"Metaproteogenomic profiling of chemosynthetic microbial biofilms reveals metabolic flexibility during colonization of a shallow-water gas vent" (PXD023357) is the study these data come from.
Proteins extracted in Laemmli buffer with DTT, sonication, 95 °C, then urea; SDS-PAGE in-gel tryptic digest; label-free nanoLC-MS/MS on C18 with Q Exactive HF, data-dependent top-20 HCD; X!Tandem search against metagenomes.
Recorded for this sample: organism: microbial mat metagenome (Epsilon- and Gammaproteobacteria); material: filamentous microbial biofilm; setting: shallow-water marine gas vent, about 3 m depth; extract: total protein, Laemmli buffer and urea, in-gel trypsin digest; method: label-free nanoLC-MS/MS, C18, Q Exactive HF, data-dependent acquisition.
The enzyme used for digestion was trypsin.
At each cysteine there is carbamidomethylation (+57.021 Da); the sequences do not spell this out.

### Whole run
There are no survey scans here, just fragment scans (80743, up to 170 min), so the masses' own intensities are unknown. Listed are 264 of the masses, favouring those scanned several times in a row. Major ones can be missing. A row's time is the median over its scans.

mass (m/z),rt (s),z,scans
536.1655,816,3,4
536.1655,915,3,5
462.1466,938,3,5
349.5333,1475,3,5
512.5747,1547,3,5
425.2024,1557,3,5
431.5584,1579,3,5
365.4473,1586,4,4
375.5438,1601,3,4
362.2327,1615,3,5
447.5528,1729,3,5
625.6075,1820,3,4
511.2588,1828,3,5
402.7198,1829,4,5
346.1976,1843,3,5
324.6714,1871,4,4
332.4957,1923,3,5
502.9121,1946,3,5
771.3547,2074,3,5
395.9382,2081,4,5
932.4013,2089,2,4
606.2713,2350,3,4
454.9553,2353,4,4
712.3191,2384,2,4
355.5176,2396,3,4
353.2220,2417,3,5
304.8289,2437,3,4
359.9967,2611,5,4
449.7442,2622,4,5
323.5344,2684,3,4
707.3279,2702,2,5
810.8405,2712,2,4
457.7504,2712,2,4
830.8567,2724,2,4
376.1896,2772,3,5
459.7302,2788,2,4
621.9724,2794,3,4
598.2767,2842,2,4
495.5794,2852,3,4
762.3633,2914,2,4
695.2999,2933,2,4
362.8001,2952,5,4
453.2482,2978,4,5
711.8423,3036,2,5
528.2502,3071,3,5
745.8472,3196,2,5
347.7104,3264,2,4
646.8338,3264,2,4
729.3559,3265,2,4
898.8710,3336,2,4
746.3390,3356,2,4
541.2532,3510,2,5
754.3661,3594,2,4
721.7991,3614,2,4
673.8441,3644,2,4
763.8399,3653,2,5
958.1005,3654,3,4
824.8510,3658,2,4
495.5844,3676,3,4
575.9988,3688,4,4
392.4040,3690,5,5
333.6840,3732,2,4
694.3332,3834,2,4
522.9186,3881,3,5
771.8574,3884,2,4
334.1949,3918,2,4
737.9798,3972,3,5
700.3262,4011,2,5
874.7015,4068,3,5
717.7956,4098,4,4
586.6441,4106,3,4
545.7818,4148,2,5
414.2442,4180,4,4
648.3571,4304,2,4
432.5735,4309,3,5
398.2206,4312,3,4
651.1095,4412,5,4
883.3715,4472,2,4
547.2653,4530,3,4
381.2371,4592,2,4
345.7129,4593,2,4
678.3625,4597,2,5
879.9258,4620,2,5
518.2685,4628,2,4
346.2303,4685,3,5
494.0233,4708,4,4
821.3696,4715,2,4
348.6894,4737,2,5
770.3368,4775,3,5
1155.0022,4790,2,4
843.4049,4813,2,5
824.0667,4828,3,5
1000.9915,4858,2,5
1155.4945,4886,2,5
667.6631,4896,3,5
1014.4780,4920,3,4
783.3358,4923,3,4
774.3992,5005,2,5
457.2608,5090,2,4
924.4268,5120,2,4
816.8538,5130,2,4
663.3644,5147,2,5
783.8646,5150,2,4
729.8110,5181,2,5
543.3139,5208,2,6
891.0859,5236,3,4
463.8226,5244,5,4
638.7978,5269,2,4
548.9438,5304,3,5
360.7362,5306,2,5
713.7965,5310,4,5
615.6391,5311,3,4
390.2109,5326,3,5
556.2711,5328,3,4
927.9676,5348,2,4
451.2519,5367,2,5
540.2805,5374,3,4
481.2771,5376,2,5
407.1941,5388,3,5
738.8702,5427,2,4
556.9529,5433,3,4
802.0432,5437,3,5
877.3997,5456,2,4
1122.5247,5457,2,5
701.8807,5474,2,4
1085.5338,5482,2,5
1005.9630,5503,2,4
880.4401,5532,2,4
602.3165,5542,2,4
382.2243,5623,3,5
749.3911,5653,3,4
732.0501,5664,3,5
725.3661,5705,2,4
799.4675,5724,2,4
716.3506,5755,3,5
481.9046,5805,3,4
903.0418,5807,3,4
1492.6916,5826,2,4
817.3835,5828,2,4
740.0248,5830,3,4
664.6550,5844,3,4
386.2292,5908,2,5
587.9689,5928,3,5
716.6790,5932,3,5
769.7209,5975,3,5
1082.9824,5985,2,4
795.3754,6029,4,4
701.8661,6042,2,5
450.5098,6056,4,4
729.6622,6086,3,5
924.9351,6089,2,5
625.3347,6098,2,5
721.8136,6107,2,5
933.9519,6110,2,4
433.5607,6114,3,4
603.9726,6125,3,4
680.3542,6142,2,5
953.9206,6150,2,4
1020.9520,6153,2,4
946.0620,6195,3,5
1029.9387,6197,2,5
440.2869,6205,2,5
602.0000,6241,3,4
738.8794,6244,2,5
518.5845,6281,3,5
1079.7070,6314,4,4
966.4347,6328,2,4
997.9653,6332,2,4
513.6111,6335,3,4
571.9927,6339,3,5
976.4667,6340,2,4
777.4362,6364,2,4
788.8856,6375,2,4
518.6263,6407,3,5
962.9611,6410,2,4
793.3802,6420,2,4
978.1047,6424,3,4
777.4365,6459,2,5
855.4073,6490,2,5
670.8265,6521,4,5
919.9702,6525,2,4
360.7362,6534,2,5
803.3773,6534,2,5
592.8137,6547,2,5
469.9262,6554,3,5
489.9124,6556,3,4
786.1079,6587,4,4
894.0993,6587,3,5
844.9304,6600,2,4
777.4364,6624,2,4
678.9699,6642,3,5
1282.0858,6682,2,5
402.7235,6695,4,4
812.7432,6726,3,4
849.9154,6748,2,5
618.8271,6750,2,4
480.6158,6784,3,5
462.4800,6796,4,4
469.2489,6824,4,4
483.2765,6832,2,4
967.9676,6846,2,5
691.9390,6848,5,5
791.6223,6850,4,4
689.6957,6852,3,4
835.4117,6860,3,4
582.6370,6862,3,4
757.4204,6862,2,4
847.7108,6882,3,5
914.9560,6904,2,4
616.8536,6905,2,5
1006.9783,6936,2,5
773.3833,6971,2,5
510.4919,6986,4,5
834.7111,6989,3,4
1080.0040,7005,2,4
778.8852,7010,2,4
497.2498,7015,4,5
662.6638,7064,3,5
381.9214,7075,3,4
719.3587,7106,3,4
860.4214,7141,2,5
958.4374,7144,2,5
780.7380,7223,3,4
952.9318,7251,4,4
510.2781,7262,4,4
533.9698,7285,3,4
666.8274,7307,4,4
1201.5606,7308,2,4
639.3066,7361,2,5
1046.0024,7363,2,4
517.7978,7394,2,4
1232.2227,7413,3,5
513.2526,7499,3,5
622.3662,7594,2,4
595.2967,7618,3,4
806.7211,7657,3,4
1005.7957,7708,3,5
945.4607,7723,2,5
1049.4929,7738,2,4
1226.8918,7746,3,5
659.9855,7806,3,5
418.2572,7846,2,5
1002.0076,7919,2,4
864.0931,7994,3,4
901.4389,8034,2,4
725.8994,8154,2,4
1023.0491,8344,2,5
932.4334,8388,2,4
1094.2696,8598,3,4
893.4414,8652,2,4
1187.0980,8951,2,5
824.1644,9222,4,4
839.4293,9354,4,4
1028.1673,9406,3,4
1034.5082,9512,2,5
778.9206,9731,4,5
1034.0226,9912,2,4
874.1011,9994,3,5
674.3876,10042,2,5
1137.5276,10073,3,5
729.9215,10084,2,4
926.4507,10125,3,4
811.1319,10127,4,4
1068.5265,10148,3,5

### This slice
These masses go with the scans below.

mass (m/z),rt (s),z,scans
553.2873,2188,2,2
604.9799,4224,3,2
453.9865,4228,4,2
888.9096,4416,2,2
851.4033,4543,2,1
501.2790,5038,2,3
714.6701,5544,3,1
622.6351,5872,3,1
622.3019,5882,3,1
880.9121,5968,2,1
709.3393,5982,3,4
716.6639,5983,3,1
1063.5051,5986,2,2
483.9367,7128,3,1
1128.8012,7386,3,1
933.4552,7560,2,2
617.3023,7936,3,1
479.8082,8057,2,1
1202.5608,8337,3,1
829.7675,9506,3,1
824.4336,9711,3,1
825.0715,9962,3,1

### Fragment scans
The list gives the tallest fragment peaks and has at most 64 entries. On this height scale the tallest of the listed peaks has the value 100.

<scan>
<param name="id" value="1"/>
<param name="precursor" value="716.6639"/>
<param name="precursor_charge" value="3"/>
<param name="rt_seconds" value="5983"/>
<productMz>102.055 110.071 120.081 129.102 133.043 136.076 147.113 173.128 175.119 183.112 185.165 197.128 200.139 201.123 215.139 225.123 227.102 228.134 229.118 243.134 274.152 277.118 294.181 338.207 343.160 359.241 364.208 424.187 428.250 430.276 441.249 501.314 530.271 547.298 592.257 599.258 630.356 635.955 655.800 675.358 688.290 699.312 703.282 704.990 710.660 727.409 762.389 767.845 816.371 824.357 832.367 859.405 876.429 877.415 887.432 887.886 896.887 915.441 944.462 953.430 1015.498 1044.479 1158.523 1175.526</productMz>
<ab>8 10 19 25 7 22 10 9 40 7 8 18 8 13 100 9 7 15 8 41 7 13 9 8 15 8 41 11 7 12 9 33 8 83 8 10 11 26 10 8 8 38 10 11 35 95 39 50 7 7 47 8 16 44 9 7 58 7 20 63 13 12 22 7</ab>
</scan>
Top candidate: none found

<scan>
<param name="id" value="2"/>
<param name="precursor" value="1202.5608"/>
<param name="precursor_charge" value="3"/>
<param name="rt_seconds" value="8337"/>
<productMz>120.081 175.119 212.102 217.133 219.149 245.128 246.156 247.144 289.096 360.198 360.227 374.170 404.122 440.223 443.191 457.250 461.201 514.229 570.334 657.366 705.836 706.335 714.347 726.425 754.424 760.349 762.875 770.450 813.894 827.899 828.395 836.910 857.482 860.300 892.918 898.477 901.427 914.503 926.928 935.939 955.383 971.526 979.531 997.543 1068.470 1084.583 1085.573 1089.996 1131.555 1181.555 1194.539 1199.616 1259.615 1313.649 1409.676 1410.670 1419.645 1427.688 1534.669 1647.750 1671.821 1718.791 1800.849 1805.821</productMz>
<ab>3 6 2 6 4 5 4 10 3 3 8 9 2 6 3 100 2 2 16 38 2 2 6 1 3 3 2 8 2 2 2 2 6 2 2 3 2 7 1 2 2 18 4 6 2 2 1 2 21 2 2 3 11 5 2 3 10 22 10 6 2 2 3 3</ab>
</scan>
Top candidate: FVIISGHGSVSDNNPFESALDCGACGGSISLPNAR
P(correct): 0.99
Also possible: none close
Fragment matches:
imm F 120.081
y1 175.119
NP internal 212.102
PF-CO internal 217.133
a2 219.149
PF internal 245.128
y2 246.156
b2 247.144
CGA internal 289.096
y3 360.198
b3 360.227
PFE internal 374.170
DCGA internal 404.122
y4-NH3 440.223
y4 457.250
PFES internal 461.201
y5 570.334
y6 657.366
b14-NH3²⁺ 705.836
b14-NH3²⁺ 13C 706.335
b14²⁺ 714.347
a7 726.425
b7 754.424
b15²⁺ 762.875
y7 770.450
b16-NH3²⁺ 827.899
b16-NH3²⁺ 13C 828.395
y8 857.482
b9 898.477
y9 914.503
b18-NH3²⁺ 935.939
y10 971.526
b10-H2O 979.531
b10 997.543
b11 1084.583
y21²⁺ 1089.996
y11 1131.555
y13 1259.615
b13 1313.649
b14-H2O 1409.676
b14-NH3 1410.670
y14 1419.645
b14 1427.688
y15 1534.669
y16 1647.750
b16 1671.821
y17 1718.791
b17 1800.849
y18 1805.821

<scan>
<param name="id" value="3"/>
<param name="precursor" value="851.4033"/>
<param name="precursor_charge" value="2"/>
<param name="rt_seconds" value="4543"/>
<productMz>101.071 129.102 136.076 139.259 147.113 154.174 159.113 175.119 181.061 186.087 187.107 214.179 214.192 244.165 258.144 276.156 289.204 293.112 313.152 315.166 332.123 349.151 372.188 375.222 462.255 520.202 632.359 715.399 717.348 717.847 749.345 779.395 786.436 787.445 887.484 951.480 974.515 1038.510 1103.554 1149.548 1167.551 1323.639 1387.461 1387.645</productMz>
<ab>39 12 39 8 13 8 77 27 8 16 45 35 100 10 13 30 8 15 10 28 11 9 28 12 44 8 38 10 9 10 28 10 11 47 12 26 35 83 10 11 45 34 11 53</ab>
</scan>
Top candidate: SVQGYESTAM[Oxidation]GLSVEK
P(correct): 0.99
Also possible: none close
Fragment matches:
imm Q 101.071
y1-H2O 129.102
imm Y 136.076
y1 147.113
a2 159.113
QG internal 186.087
b2 187.107
y2-H2O 258.144
y2 276.156
YE internal 293.112
b3 315.166
QGY internal 349.151
b4 372.188
y3 375.222
y4 462.255
y6 632.359
y7-CH4SO 715.399
y14-H2O²⁺ 749.345
y7 779.395
y8-CH4SO 786.436
y9-CH4SO 887.484
y9 951.480
y10-CH4SO 974.515
y10 1038.510
y11-CH4SO 1103.554
y11-H2O 1149.548
y11 1167.551
y13-CH4SO 1323.639
y13 1387.645

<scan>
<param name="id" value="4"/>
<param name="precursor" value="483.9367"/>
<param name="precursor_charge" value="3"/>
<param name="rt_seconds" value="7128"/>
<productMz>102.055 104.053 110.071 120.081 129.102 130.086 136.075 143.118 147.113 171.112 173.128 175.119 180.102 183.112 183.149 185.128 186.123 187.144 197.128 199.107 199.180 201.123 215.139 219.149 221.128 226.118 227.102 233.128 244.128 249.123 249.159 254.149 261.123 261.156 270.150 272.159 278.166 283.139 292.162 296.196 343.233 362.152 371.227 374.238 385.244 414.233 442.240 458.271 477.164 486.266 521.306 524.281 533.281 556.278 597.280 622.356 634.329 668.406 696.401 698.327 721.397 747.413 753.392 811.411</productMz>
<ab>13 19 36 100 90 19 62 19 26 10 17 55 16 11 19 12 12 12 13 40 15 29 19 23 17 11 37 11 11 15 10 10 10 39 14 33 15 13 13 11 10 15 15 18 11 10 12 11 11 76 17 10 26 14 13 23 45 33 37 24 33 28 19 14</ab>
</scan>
Top candidate: LRDTPIMTFINK picked at isotope +1
P(correct): 0.99
Also possible: none close
Fragment matches:
imm M 104.053
imm F 120.081
y1-H2O 129.102
y1-NH3 130.086
y1 147.113
y2-NH3 244.128
y2 261.156
b5²⁺ 292.162
y3 374.238
a4 458.271
b4 486.266
y4 521.306
y9-NH3²⁺ 524.281
y5 622.356
a6 668.406
b6 696.401
y6 753.392

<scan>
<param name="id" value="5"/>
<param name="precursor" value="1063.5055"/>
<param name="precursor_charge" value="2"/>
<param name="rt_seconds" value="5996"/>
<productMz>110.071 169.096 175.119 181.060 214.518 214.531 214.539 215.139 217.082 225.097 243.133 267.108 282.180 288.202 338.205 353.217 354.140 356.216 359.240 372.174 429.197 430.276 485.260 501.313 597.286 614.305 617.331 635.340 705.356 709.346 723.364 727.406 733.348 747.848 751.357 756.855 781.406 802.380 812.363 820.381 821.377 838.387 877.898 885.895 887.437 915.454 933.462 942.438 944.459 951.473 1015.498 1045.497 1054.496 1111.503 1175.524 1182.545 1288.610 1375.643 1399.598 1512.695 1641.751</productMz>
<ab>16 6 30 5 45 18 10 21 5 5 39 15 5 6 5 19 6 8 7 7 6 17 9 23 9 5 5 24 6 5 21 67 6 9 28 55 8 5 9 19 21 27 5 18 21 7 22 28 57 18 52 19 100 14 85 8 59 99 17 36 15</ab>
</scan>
Top candidate: EILEEHSLCAGCPEAAALR
P(correct): 0.85
Also possible: ELLEEHSLCAGCPEAAALR (confidence 0.10)
The sequence fits with Ile and with Leu.
Fragment matches (top candidate):
imm H 110.071
y1 175.119
a2 215.139
HS internal 225.097
b2 243.133
EH internal 267.108
y2 288.202
b3-H2O 338.205
EHS internal 354.140
b3 356.216
y3 359.240
LEE internal 372.174
y4 430.276
b4 485.260
y5 501.313
b5 614.305
a6 723.364
y7 727.406
b6-H2O 733.348
y14-H2O²⁺ 747.848
b6 751.357
y14²⁺ 756.855
y15-H2O²⁺ 812.363
b7-H2O 820.381
y15²⁺ 821.377
b7 838.387
y16²⁺ 885.895
y8 887.437
b8-H2O 933.462
y17²⁺ 942.438
y9 944.459
b8 951.473
y10 1015.498
prec-H2O²⁺ 1054.496
b9 1111.503
y11 1175.524
b10 1182.545
y12 1288.610
y13 1375.643
b12 1399.598
y14 1512.695
y15 1641.751

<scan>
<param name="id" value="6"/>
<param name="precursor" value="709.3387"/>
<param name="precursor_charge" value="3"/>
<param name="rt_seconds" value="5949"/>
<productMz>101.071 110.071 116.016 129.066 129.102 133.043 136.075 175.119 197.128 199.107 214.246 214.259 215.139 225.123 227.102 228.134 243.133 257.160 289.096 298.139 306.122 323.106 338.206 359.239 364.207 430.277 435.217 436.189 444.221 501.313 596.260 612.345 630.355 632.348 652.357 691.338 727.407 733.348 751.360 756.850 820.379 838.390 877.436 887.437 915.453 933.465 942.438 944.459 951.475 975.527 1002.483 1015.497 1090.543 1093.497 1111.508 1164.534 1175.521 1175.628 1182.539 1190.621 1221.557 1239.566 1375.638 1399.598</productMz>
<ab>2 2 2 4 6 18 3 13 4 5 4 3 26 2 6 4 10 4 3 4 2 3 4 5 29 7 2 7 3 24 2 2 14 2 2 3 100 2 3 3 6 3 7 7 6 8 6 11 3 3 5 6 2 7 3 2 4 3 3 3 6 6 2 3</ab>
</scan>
Same neutral mass as scan 5, in a different charge state. The peaks in common include that scan's y7, y8, y9, y10, y11, y13, y14²⁺ and y17²⁺.
Top candidate: EILEEHSLCAGCPEAAALR
P(correct): 0.85
Also possible: ELLEEHSLCAGCPEAAALR (confidence 0.10)
The sequence fits with Ile and with Leu.
Fragment matches (top candidate):
AG-CO internal 101.071
imm H 110.071
AG internal 129.066
imm C(cam) 133.043
y1 175.119
PE-CO internal 199.107
a2 215.139
b2-H2O 225.123
PE internal 227.102
b2 243.133
CAG internal 289.096
PEA internal 298.139
b3-H2O 338.206
y3 359.239
y7²⁺ 364.207
y4 430.277
y8-H2O²⁺ 435.217
y8²⁺ 444.221
y5 501.313
y6-H2O 612.345
y6 630.355
y7 727.407
b6-H2O 733.348
b6 751.360
y14²⁺ 756.850
b7-H2O 820.379
b7 838.390
y8 887.437
b8-H2O 933.465
y17²⁺ 942.438
y9 944.459
b8 951.475
y10 1015.497
b9-H2O 1093.497
b9 1111.508
b10-H2O 1164.534
y11 1175.521
b10 1182.539
b11-H2O 1221.557
b11 1239.566
y13 1375.638
b12 1399.598

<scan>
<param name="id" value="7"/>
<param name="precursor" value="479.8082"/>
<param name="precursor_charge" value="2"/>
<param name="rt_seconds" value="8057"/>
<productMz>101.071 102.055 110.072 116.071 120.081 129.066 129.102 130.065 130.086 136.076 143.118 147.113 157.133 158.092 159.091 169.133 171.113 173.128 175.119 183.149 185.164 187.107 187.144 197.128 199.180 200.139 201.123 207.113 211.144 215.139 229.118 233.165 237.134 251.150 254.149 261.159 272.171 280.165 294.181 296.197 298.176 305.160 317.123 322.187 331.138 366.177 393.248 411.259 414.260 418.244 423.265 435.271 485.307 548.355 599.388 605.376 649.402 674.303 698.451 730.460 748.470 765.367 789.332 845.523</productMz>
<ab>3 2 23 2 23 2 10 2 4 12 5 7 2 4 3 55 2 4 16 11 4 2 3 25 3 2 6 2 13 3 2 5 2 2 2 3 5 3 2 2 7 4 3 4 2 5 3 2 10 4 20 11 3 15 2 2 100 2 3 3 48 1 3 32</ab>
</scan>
Top candidate: IPVTILFR
P(correct): 0.99
Also possible: none close
Fragment matches:
imm F 120.081
y1-NH3 158.092
PV-CO internal 169.133
VT-CO internal 173.128
y1 175.119
a2 183.149
TI-CO internal 187.144
PV internal 197.128
VT internal 201.123
b2 211.144
TI internal 215.139
LF-CO internal 233.165
LF internal 261.159
PVT-H2O internal 280.165
PVT internal 298.176
y2-NH3 305.160
y2 322.187
b4-H2O 393.248
b4 411.259
y7-H2O²⁺ 414.260
y3-NH3 418.244
y7²⁺ 423.265
y3 435.271
y4 548.355
y5 649.402
y6-H2O 730.460
y6 748.470
y7 845.523

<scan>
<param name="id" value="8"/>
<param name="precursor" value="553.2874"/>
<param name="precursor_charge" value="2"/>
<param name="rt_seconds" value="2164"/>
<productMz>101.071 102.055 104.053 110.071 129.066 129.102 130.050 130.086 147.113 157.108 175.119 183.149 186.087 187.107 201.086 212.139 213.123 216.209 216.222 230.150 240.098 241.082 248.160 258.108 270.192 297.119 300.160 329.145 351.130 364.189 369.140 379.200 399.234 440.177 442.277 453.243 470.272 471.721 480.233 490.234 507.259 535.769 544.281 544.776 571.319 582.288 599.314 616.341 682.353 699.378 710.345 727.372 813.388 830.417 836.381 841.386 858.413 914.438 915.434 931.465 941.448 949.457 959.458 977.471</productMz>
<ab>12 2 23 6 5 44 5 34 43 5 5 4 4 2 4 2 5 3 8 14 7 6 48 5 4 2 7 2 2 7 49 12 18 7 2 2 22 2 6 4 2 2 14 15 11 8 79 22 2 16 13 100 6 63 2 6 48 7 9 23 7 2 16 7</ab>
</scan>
Top candidate: RIEAEQMTK
P(correct): 0.99
Also possible: none close
Fragment matches:
imm Q 101.071
imm E 102.055
imm M 104.053
y1-H2O 129.102
y1-NH3 130.086
y1 147.113
EA internal 201.086
y2-H2O 230.150
EQ-H2O internal 240.098
y2 248.160
EQ internal 258.108
b2 270.192
b5²⁺ 300.160
AEQ internal 329.145
b6²⁺ 364.189
y3 379.200
b3 399.234
a4 442.277
b4-NH3 453.243
b4 470.272
b8-NH3²⁺ 471.721
b8²⁺ 480.233
y4-NH3 490.234
y4 507.259
prec-H2O²⁺ 544.281
prec-NH3²⁺ 544.776
a5 571.319
b5-NH3 582.288
b5 599.314
a6 699.378
b6-NH3 710.345
b6 727.372
a7 830.417
y7 836.381
b7-NH3 841.386
b7 858.413
a8 931.465
b8-H2O 941.448
y8 949.457
b8 959.458

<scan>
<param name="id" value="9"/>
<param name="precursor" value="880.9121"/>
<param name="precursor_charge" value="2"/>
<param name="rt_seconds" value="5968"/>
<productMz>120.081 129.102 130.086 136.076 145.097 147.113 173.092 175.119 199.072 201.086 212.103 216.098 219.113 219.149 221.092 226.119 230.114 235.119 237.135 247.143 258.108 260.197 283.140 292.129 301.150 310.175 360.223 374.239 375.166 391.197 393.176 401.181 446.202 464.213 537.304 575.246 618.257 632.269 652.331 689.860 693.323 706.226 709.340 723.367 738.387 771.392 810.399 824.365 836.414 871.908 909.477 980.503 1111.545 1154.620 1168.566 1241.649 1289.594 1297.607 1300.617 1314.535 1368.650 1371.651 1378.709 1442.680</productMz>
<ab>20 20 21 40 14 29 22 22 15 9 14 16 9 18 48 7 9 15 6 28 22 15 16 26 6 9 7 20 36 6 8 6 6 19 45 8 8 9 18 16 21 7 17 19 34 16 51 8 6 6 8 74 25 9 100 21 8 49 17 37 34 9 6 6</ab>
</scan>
Top candidate: YGATAEGMVASADYNIK
P(correct): 0.98
Also possible: none close
Fragment matches:
y1-H2O 129.102
y1-NH3 130.086
imm Y 136.076
AT-CO internal 145.097
y1 147.113
AT internal 173.092
AE internal 201.086
GAT-H2O internal 212.103
b2 221.092
GAT internal 230.114
AEG internal 258.108
y2 260.197
b3 292.129
GATA internal 301.150
y3 374.239
b4-H2O 375.166
YNI internal 391.197
b4 393.176
b5-H2O 446.202
b5 464.213
y4 537.304
b6-H2O 575.246
b7-H2O 632.269
y5 652.331
y6 723.367
y7 810.399
prec-H2O²⁺ 871.908
y9 980.503
y10 1111.545
y11 1168.566
y12 1297.607
y13 1368.650

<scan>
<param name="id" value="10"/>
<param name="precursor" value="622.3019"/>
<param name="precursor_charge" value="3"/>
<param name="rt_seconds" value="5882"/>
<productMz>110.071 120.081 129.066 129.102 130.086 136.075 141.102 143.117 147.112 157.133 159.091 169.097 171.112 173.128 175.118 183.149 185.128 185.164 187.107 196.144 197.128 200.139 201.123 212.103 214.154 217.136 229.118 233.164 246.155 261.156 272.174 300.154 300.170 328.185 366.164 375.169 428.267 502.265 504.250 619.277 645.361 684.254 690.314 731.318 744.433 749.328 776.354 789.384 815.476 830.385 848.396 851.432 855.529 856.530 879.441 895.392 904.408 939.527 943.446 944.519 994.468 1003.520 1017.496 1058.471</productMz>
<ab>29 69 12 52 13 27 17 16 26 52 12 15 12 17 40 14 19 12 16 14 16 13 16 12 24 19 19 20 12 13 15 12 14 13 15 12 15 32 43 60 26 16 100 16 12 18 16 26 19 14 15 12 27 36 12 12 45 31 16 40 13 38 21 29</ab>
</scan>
Top candidate: MIQM[Oxidation]QTVLDVADNSGAR
P(correct): 0.65
Also possible: M[Oxidation]IQMQTVLDVADNSGAR (confidence 0.30)
Same sequence; the site is what is uncertain.
Fragment matches (top candidate):
y1 175.118
a2 217.136
y2 246.155
VLD internal 328.185
y5 504.250
y6 619.277
y7 690.314
b6-H2O 731.318
b6 749.328
y8 789.384
b7-H2O 830.385
b7 848.396
y9 904.408
y10 1017.496

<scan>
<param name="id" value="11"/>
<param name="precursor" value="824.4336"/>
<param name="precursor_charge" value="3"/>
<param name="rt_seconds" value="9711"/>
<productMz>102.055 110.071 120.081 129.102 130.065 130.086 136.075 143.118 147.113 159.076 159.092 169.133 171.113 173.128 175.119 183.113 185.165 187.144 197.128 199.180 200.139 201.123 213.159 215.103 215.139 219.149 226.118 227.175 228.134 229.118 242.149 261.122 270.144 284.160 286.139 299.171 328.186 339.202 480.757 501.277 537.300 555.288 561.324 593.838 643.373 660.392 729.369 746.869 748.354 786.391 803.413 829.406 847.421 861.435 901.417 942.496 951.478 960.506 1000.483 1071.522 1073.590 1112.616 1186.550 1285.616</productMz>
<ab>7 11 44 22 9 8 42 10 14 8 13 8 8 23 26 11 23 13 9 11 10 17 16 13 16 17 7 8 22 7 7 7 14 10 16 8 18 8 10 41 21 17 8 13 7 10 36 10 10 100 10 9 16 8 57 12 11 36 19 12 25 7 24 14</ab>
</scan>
Top candidate: VLSM[Oxidation]VDSVLLLVDAVDGPMPQTR
P(correct): 0.99
Also possible: none close
Fragment matches:
AV-CO internal 143.118
AV internal 171.113
LS-CO internal 173.128
y1 175.119
LS-H2O internal 183.113
a2 185.165
LL-CO internal 199.180
LS internal 201.123
b2 213.159
VD internal 215.103
PQ internal 226.118
LL internal 227.175
VDA internal 286.139
LVD internal 328.186
y4 501.277
y6 729.369
b7 748.354
y7 786.391
b8-H2O 829.406
b8 847.421
y8 901.417
b9-H2O 942.496
b9 960.506
y9 1000.483
y10 1071.522
b10 1073.590
y11 1186.550
y12 1285.616

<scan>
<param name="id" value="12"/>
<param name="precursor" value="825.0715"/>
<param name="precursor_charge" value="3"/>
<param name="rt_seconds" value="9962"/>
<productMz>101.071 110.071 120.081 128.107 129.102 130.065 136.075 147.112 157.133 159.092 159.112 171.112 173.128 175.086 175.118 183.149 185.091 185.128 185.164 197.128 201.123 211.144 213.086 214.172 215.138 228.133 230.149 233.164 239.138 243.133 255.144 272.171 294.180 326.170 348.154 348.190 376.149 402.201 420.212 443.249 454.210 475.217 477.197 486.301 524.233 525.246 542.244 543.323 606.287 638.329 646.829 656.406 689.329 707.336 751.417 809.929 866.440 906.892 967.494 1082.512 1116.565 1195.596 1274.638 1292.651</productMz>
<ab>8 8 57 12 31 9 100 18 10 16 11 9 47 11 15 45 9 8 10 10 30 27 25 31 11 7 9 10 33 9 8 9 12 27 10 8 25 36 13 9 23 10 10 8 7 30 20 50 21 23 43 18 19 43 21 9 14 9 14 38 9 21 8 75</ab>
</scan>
Top candidate: QTYWQPDYVPLDTDLLACFK
P(correct): 0.90
Also possible: none close
Fragment matches:
a1 101.071
imm F 120.081
y1-H2O 129.102
imm Y 136.075
y1 147.112
LA-CO internal 157.133
imm W 159.092
PL-CO internal 183.149
LA internal 185.128
VP internal 197.128
PL internal 211.144
b2-NH3 213.086
y2 294.180
PLD internal 326.170
b3-NH3 376.149
TDLL internal 443.249
y3 454.210
PDYV internal 475.217
y4 525.246
PLDTD internal 542.244
y5 638.329
y11²⁺ 646.829
y6 751.417
y7 866.440
y8 967.494
y9 1082.512
y10 1195.596
y11-H2O 1274.638
y11 1292.651

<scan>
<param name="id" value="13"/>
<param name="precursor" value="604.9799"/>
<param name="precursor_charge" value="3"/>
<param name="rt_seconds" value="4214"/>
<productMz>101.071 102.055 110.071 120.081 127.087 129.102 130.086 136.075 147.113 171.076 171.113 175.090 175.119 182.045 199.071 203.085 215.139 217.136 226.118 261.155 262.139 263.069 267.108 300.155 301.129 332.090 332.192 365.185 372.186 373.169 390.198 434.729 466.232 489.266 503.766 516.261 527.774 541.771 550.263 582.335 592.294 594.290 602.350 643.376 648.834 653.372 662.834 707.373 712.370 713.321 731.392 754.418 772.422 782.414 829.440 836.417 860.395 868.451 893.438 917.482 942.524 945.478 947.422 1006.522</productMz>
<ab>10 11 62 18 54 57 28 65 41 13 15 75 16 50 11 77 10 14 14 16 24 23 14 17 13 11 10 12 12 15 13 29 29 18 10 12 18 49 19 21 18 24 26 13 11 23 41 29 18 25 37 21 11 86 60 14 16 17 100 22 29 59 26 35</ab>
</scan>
Top candidate: GRLPSAAEYHEIVQDK
P(correct): 0.99
Also possible: none close
Fragment matches:
imm Q 101.071
imm E 102.055
imm H 110.071
y1-H2O 129.102
y1-NH3 130.086
imm Y 136.075
y1 147.113
y2 262.139
y3-H2O 372.186
y3-NH3 373.169
y3 390.198
y7²⁺ 434.729
y4 489.266
y8²⁺ 516.261
b10²⁺ 541.771
b6 582.335
y5 602.350
b7 653.372
b12²⁺ 662.834
b13²⁺ 712.370
y6 731.392
a8 754.418
b8 782.414
y7 868.451
a9 917.482
b9 945.478

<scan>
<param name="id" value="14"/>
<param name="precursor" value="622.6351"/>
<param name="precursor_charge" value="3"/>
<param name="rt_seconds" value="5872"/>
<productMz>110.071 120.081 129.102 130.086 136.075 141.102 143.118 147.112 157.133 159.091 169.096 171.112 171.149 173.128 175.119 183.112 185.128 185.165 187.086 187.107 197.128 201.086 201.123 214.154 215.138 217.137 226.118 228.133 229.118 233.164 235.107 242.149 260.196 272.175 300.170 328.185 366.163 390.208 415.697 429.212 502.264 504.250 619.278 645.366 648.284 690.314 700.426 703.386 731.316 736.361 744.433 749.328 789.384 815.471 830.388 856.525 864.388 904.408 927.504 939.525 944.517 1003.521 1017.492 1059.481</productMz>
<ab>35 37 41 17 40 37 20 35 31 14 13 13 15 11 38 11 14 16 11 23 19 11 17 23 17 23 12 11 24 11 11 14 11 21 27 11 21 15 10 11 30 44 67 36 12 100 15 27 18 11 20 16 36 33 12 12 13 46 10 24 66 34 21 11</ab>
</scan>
Top candidate: MIQM[Oxidation]QTVLDVADNSGAR picked at isotope +1
P(correct): 0.75
Also possible: M[Oxidation]IQMQTVLDVADNSGAR picked at isotope +1 (confidence 0.25)
Same sequence; the site is what is uncertain.
Fragment matches (top candidate):
y1 175.119
a2 217.137
VLD internal 328.185
y4 390.208
y5 504.250
y6 619.278
b5 648.284
y7 690.314
b6-H2O 731.316
b6 749.328
y8 789.384
b7-H2O 830.388
y9 904.408
y10 1017.492
b9-NH3 1059.481

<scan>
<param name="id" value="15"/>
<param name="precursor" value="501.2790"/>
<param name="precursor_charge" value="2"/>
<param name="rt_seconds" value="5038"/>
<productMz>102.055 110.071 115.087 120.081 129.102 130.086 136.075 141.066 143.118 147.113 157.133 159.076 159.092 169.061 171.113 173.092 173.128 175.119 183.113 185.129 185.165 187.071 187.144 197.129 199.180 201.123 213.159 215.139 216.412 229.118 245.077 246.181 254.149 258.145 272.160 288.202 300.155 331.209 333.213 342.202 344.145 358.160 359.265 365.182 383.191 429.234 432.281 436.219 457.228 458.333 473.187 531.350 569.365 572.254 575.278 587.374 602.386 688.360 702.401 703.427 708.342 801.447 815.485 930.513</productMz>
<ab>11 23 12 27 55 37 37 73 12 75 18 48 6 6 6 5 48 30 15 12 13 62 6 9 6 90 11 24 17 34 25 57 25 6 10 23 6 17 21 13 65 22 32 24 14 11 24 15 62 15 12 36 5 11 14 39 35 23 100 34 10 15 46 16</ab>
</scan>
Top candidate: ADLDEVIVK
P(correct): 0.99
Also possible: none close
Fragment matches:
imm E 102.055
y1-H2O 129.102
y1-NH3 130.086
y1 147.113
a2 159.076
b2-H2O 169.061
b2 187.071
y2 246.181
a3 272.160
b3 300.155
EVI internal 342.202
DLD internal 344.145
LDE internal 358.160
y3 359.265
LDEV internal 457.228
y4 458.333
DLDE internal 473.187
y5-H2O 569.365
y5 587.374
y6 702.401
y7 815.485
y8 930.513

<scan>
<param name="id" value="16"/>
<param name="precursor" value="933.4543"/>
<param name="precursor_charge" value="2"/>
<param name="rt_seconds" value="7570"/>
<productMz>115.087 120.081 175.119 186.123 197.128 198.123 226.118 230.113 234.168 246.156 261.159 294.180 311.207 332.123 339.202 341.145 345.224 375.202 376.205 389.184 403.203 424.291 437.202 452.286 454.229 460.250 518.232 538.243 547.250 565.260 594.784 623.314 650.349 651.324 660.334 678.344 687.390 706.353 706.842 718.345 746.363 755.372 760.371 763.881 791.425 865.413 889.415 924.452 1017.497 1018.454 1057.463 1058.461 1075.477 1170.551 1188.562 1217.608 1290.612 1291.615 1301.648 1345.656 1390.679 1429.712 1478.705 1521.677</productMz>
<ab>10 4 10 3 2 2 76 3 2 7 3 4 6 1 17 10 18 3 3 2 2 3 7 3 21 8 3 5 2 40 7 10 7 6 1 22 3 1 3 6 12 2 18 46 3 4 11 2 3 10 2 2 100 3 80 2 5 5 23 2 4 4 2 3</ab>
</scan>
Top candidate: unidentified

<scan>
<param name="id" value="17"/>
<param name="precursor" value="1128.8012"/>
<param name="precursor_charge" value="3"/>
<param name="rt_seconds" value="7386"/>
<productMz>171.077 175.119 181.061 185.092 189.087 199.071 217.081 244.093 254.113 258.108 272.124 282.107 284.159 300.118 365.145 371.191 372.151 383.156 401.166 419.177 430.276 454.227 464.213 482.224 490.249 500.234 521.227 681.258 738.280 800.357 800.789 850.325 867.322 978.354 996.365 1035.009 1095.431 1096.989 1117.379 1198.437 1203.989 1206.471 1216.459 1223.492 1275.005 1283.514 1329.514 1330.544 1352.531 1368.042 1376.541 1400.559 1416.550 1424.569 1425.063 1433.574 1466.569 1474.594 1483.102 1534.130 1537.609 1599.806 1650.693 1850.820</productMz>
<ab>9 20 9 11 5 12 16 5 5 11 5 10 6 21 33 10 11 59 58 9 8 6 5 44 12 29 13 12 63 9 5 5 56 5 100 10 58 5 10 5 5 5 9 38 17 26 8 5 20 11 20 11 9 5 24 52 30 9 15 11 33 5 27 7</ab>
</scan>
Top candidate: ESTTVNWCEECHTVLANEQVEEGCCWR picked at isotope +1
P(correct): 0.99
Also possible: none close
Fragment matches:
y1 175.119
a2 189.087
b2-H2O 199.071
b2 217.081
NE internal 244.093
EQ internal 258.108
b3-H2O 300.118
NEQ internal 372.151
b4-H2O 401.166
b4 419.177
b5-H2O 500.234
y3 521.227
y4 681.258
y5 738.280
b7-H2O 800.357
y6 867.322
y7-H2O 978.354
y7 996.365
y8 1095.431
y9-NH3 1206.471
y9 1223.492
y20-NH3²⁺ 1275.005
y20²⁺ 1283.514
y10 1352.531
y21-NH3²⁺ 1368.042
y21²⁺ 1376.541
y22-H2O²⁺ 1424.569
y22-NH3²⁺ 1425.063
y22²⁺ 1433.574
y11 1466.569
y23-NH3²⁺ 1474.594
y23²⁺ 1483.102
y12 1537.609
y13 1650.693
y15 1850.820

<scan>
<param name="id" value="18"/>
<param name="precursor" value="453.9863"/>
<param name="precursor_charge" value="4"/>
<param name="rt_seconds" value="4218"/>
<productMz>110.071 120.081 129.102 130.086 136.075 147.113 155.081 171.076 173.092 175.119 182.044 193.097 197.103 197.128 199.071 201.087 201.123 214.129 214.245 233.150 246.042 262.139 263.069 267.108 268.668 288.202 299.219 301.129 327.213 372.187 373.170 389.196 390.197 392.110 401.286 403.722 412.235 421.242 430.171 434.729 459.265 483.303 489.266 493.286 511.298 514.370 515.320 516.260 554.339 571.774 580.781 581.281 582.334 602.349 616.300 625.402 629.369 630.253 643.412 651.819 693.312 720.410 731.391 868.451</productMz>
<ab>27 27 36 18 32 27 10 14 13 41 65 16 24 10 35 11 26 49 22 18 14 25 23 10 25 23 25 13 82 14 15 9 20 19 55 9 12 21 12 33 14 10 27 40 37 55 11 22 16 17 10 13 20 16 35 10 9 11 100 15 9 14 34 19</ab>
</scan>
Same neutral mass as scan 13, in a different charge state and at about the same time. Shared peaks include scan 13's y2, y3, y4, y5, y6, y7, y7²⁺ and y8²⁺.
Top candidate: GRLPSAAEYHEIVQDK
P(correct): 0.99
Also possible: none close
Fragment matches:
imm H 110.071
y1-H2O 129.102
y1-NH3 130.086
imm Y 136.075
y1 147.113
AE-CO internal 173.092
b2-NH3 197.103
AE internal 201.087
b2 214.129
y2 262.139
HE internal 267.108
a3 299.219
YH internal 301.129
b3 327.213
y3-H2O 372.187
y3-NH3 373.170
y3 390.197
EYH internal 430.171
y7²⁺ 434.729
a5 483.303
y4 489.266
b5-H2O 493.286
b5 511.298
y8²⁺ 516.260
a6 554.339
y9-H2O²⁺ 571.774
y9²⁺ 580.781
y9²⁺ 13C 581.281
b6 582.334
y5 602.349
y10²⁺ 616.300
y11²⁺ 651.819
y6 731.391
y7 868.451

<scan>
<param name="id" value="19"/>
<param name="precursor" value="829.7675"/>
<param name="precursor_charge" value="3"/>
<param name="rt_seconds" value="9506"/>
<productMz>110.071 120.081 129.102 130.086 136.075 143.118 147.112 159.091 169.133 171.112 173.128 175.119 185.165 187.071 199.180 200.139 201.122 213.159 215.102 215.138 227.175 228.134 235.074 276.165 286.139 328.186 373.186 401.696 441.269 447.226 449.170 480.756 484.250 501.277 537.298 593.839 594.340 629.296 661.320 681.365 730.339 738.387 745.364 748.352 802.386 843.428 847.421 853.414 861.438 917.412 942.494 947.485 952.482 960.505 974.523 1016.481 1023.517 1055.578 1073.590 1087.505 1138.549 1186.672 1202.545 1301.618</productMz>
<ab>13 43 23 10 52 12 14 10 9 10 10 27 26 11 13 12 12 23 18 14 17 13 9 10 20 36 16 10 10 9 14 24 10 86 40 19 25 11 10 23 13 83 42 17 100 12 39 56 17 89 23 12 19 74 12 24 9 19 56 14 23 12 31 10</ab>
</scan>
Relative to scan 11, the neutral mass is about 16.00 Da heavier. The peaks in common include scan 11's b2, b7, b8, b9, b10, y1 and y4. Moved by the same mass: that scan's y6 to 745.364, y7 to 802.386, y8 to 917.412, y9 to 1016.481, y11 to 1202.545.
Top candidate: VLSM[Oxidation]VDSVLLLVDAVDGPM[Oxidation]PQTR
P(correct): 0.99
Also possible: none close
Fragment matches:
AV-CO internal 143.118
AV internal 171.112
LS-CO internal 173.128
y1 175.119
a2 185.165
DA internal 187.071
LL-CO internal 199.180
LS internal 201.122
b2 213.159
VD internal 215.102
LL internal 227.175
SM[Oxidation] internal 235.074
y2 276.165
VDA internal 286.139
LVD internal 328.186
y6²⁺ 373.186
y7²⁺ 401.696
LLVD internal 441.269
b4 447.226
SM[Oxidation]VD internal 449.170
y4-NH3 484.250
y4 501.277
b6 661.320
y6-CH4SO 681.365
b7-H2O 730.339
y7-CH4SO 738.387
y6 745.364
b7 748.352
y7 802.386
b8 847.421
y8-CH4SO 853.414
y8 917.412
b9-H2O 942.494
y9-CH4SO 952.482
b9 960.505
y9 1016.481
y10-CH4SO 1023.517
b10-H2O 1055.578
b10 1073.590
y11-CH4SO 1138.549
b11 1186.672
y11 1202.545
y12 1301.618

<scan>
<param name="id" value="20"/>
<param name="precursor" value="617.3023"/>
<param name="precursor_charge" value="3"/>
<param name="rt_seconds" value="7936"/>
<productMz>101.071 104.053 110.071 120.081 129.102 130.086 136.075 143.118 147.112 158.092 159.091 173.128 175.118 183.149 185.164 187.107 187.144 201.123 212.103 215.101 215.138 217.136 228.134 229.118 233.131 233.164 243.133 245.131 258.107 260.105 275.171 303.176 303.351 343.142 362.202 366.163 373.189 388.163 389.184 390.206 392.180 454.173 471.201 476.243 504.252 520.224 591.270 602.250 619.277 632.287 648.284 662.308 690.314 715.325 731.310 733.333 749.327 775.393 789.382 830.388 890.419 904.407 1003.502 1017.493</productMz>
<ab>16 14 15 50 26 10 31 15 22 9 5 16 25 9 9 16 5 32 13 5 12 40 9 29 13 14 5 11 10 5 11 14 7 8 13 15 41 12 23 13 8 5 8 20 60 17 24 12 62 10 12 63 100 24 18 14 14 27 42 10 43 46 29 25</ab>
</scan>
Top candidate: MIQMQTVLDVADNSGAR picked at isotope +1
P(correct): 0.99
Also possible: none close
Fragment matches:
imm Q 101.071
imm M 104.053
y1-NH3 158.092
TV-CO internal 173.128
y1 175.118
DV-CO internal 187.107
TV internal 201.123
DV internal 215.101
a2 217.136
LD internal 229.118
b2 245.131
QM internal 260.105
y3 303.176
b3 373.189
QMQ internal 388.163
y4 390.206
y5 504.252
y6-NH3 602.250
y6 619.277
b5 632.287
y7 690.314
b6-H2O 715.325
b6 733.333
y8 789.382
y9 904.407
y10 1017.493

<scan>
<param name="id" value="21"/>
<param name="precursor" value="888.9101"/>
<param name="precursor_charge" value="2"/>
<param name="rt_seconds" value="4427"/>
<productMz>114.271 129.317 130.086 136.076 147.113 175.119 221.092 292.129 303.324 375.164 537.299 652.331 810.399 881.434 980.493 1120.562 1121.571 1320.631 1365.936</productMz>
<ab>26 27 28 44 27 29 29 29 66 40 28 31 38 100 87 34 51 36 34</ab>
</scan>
Against scan 9, this peptide measures about 16.00 Da heavier. Recurring here: scan 9's b2, b3, y1, y4, y5 and y7.
Top candidate: YGATAEGM[Oxidation]VASADYNIK
P(correct): 0.99
Also possible: none close
Fragment matches:
y1-NH3 130.086
imm Y 136.076
y1 147.113
b2 221.092
b3 292.129
b4-H2O 375.164
y4 537.299
y5 652.331
y7 810.399
y8 881.434
y11-CH4SO 1120.562

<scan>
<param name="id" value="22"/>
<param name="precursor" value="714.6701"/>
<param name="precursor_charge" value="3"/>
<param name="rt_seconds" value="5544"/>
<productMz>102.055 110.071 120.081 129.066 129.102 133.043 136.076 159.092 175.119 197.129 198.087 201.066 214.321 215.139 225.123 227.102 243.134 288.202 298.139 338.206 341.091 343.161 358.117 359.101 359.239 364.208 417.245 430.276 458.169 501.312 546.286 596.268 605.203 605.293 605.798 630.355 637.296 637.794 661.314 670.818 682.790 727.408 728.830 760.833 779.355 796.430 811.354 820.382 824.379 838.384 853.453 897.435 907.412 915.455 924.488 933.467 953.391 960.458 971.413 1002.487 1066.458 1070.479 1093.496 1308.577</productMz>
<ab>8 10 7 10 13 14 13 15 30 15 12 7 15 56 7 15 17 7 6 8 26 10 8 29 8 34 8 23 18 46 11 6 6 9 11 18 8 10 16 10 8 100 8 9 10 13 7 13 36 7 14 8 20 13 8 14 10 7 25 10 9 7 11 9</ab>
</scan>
Top candidate: no confident match

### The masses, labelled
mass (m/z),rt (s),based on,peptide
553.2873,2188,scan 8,RIEAEQMTK
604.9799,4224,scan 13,GRLPSAAEYHEIVQDK
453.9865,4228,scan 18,GRLPSAAEYHEIVQDK
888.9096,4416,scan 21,YGATAEGM[Oxidation]VASADYNIK
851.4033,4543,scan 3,SVQGYESTAM[Oxidation]GLSVEK
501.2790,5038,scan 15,ADLDEVIVK
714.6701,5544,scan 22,not assigned
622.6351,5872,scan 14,MIQM[Oxidation]QTVLDVADNSGAR picked at isotope +1 (site uncertain)
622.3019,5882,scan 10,MIQM[Oxidation]QTVLDVADNSGAR (site uncertain)
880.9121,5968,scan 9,YGATAEGMVASADYNIK
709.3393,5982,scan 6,EILEEHSLCAGCPEAAALR
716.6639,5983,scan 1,not assigned
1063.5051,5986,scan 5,EILEEHSLCAGCPEAAALR
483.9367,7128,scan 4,LRDTPIMTFINK picked at isotope +1
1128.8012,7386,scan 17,ESTTVNWCEECHTVLANEQVEEGCCWR picked at isotope +1
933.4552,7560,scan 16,not assigned
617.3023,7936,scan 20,MIQMQTVLDVADNSGAR picked at isotope +1
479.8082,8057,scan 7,IPVTILFR
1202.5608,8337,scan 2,FVIISGHGSVSDNNPFESALDCGACGGSISLPNAR
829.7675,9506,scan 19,VLSM[Oxidation]VDSVLLLVDAVDGPM[Oxidation]PQTR
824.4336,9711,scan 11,VLSM[Oxidation]VDSVLLLVDAVDGPMPQTR
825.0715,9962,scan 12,QTYWQPDYVPLDTDLLACFK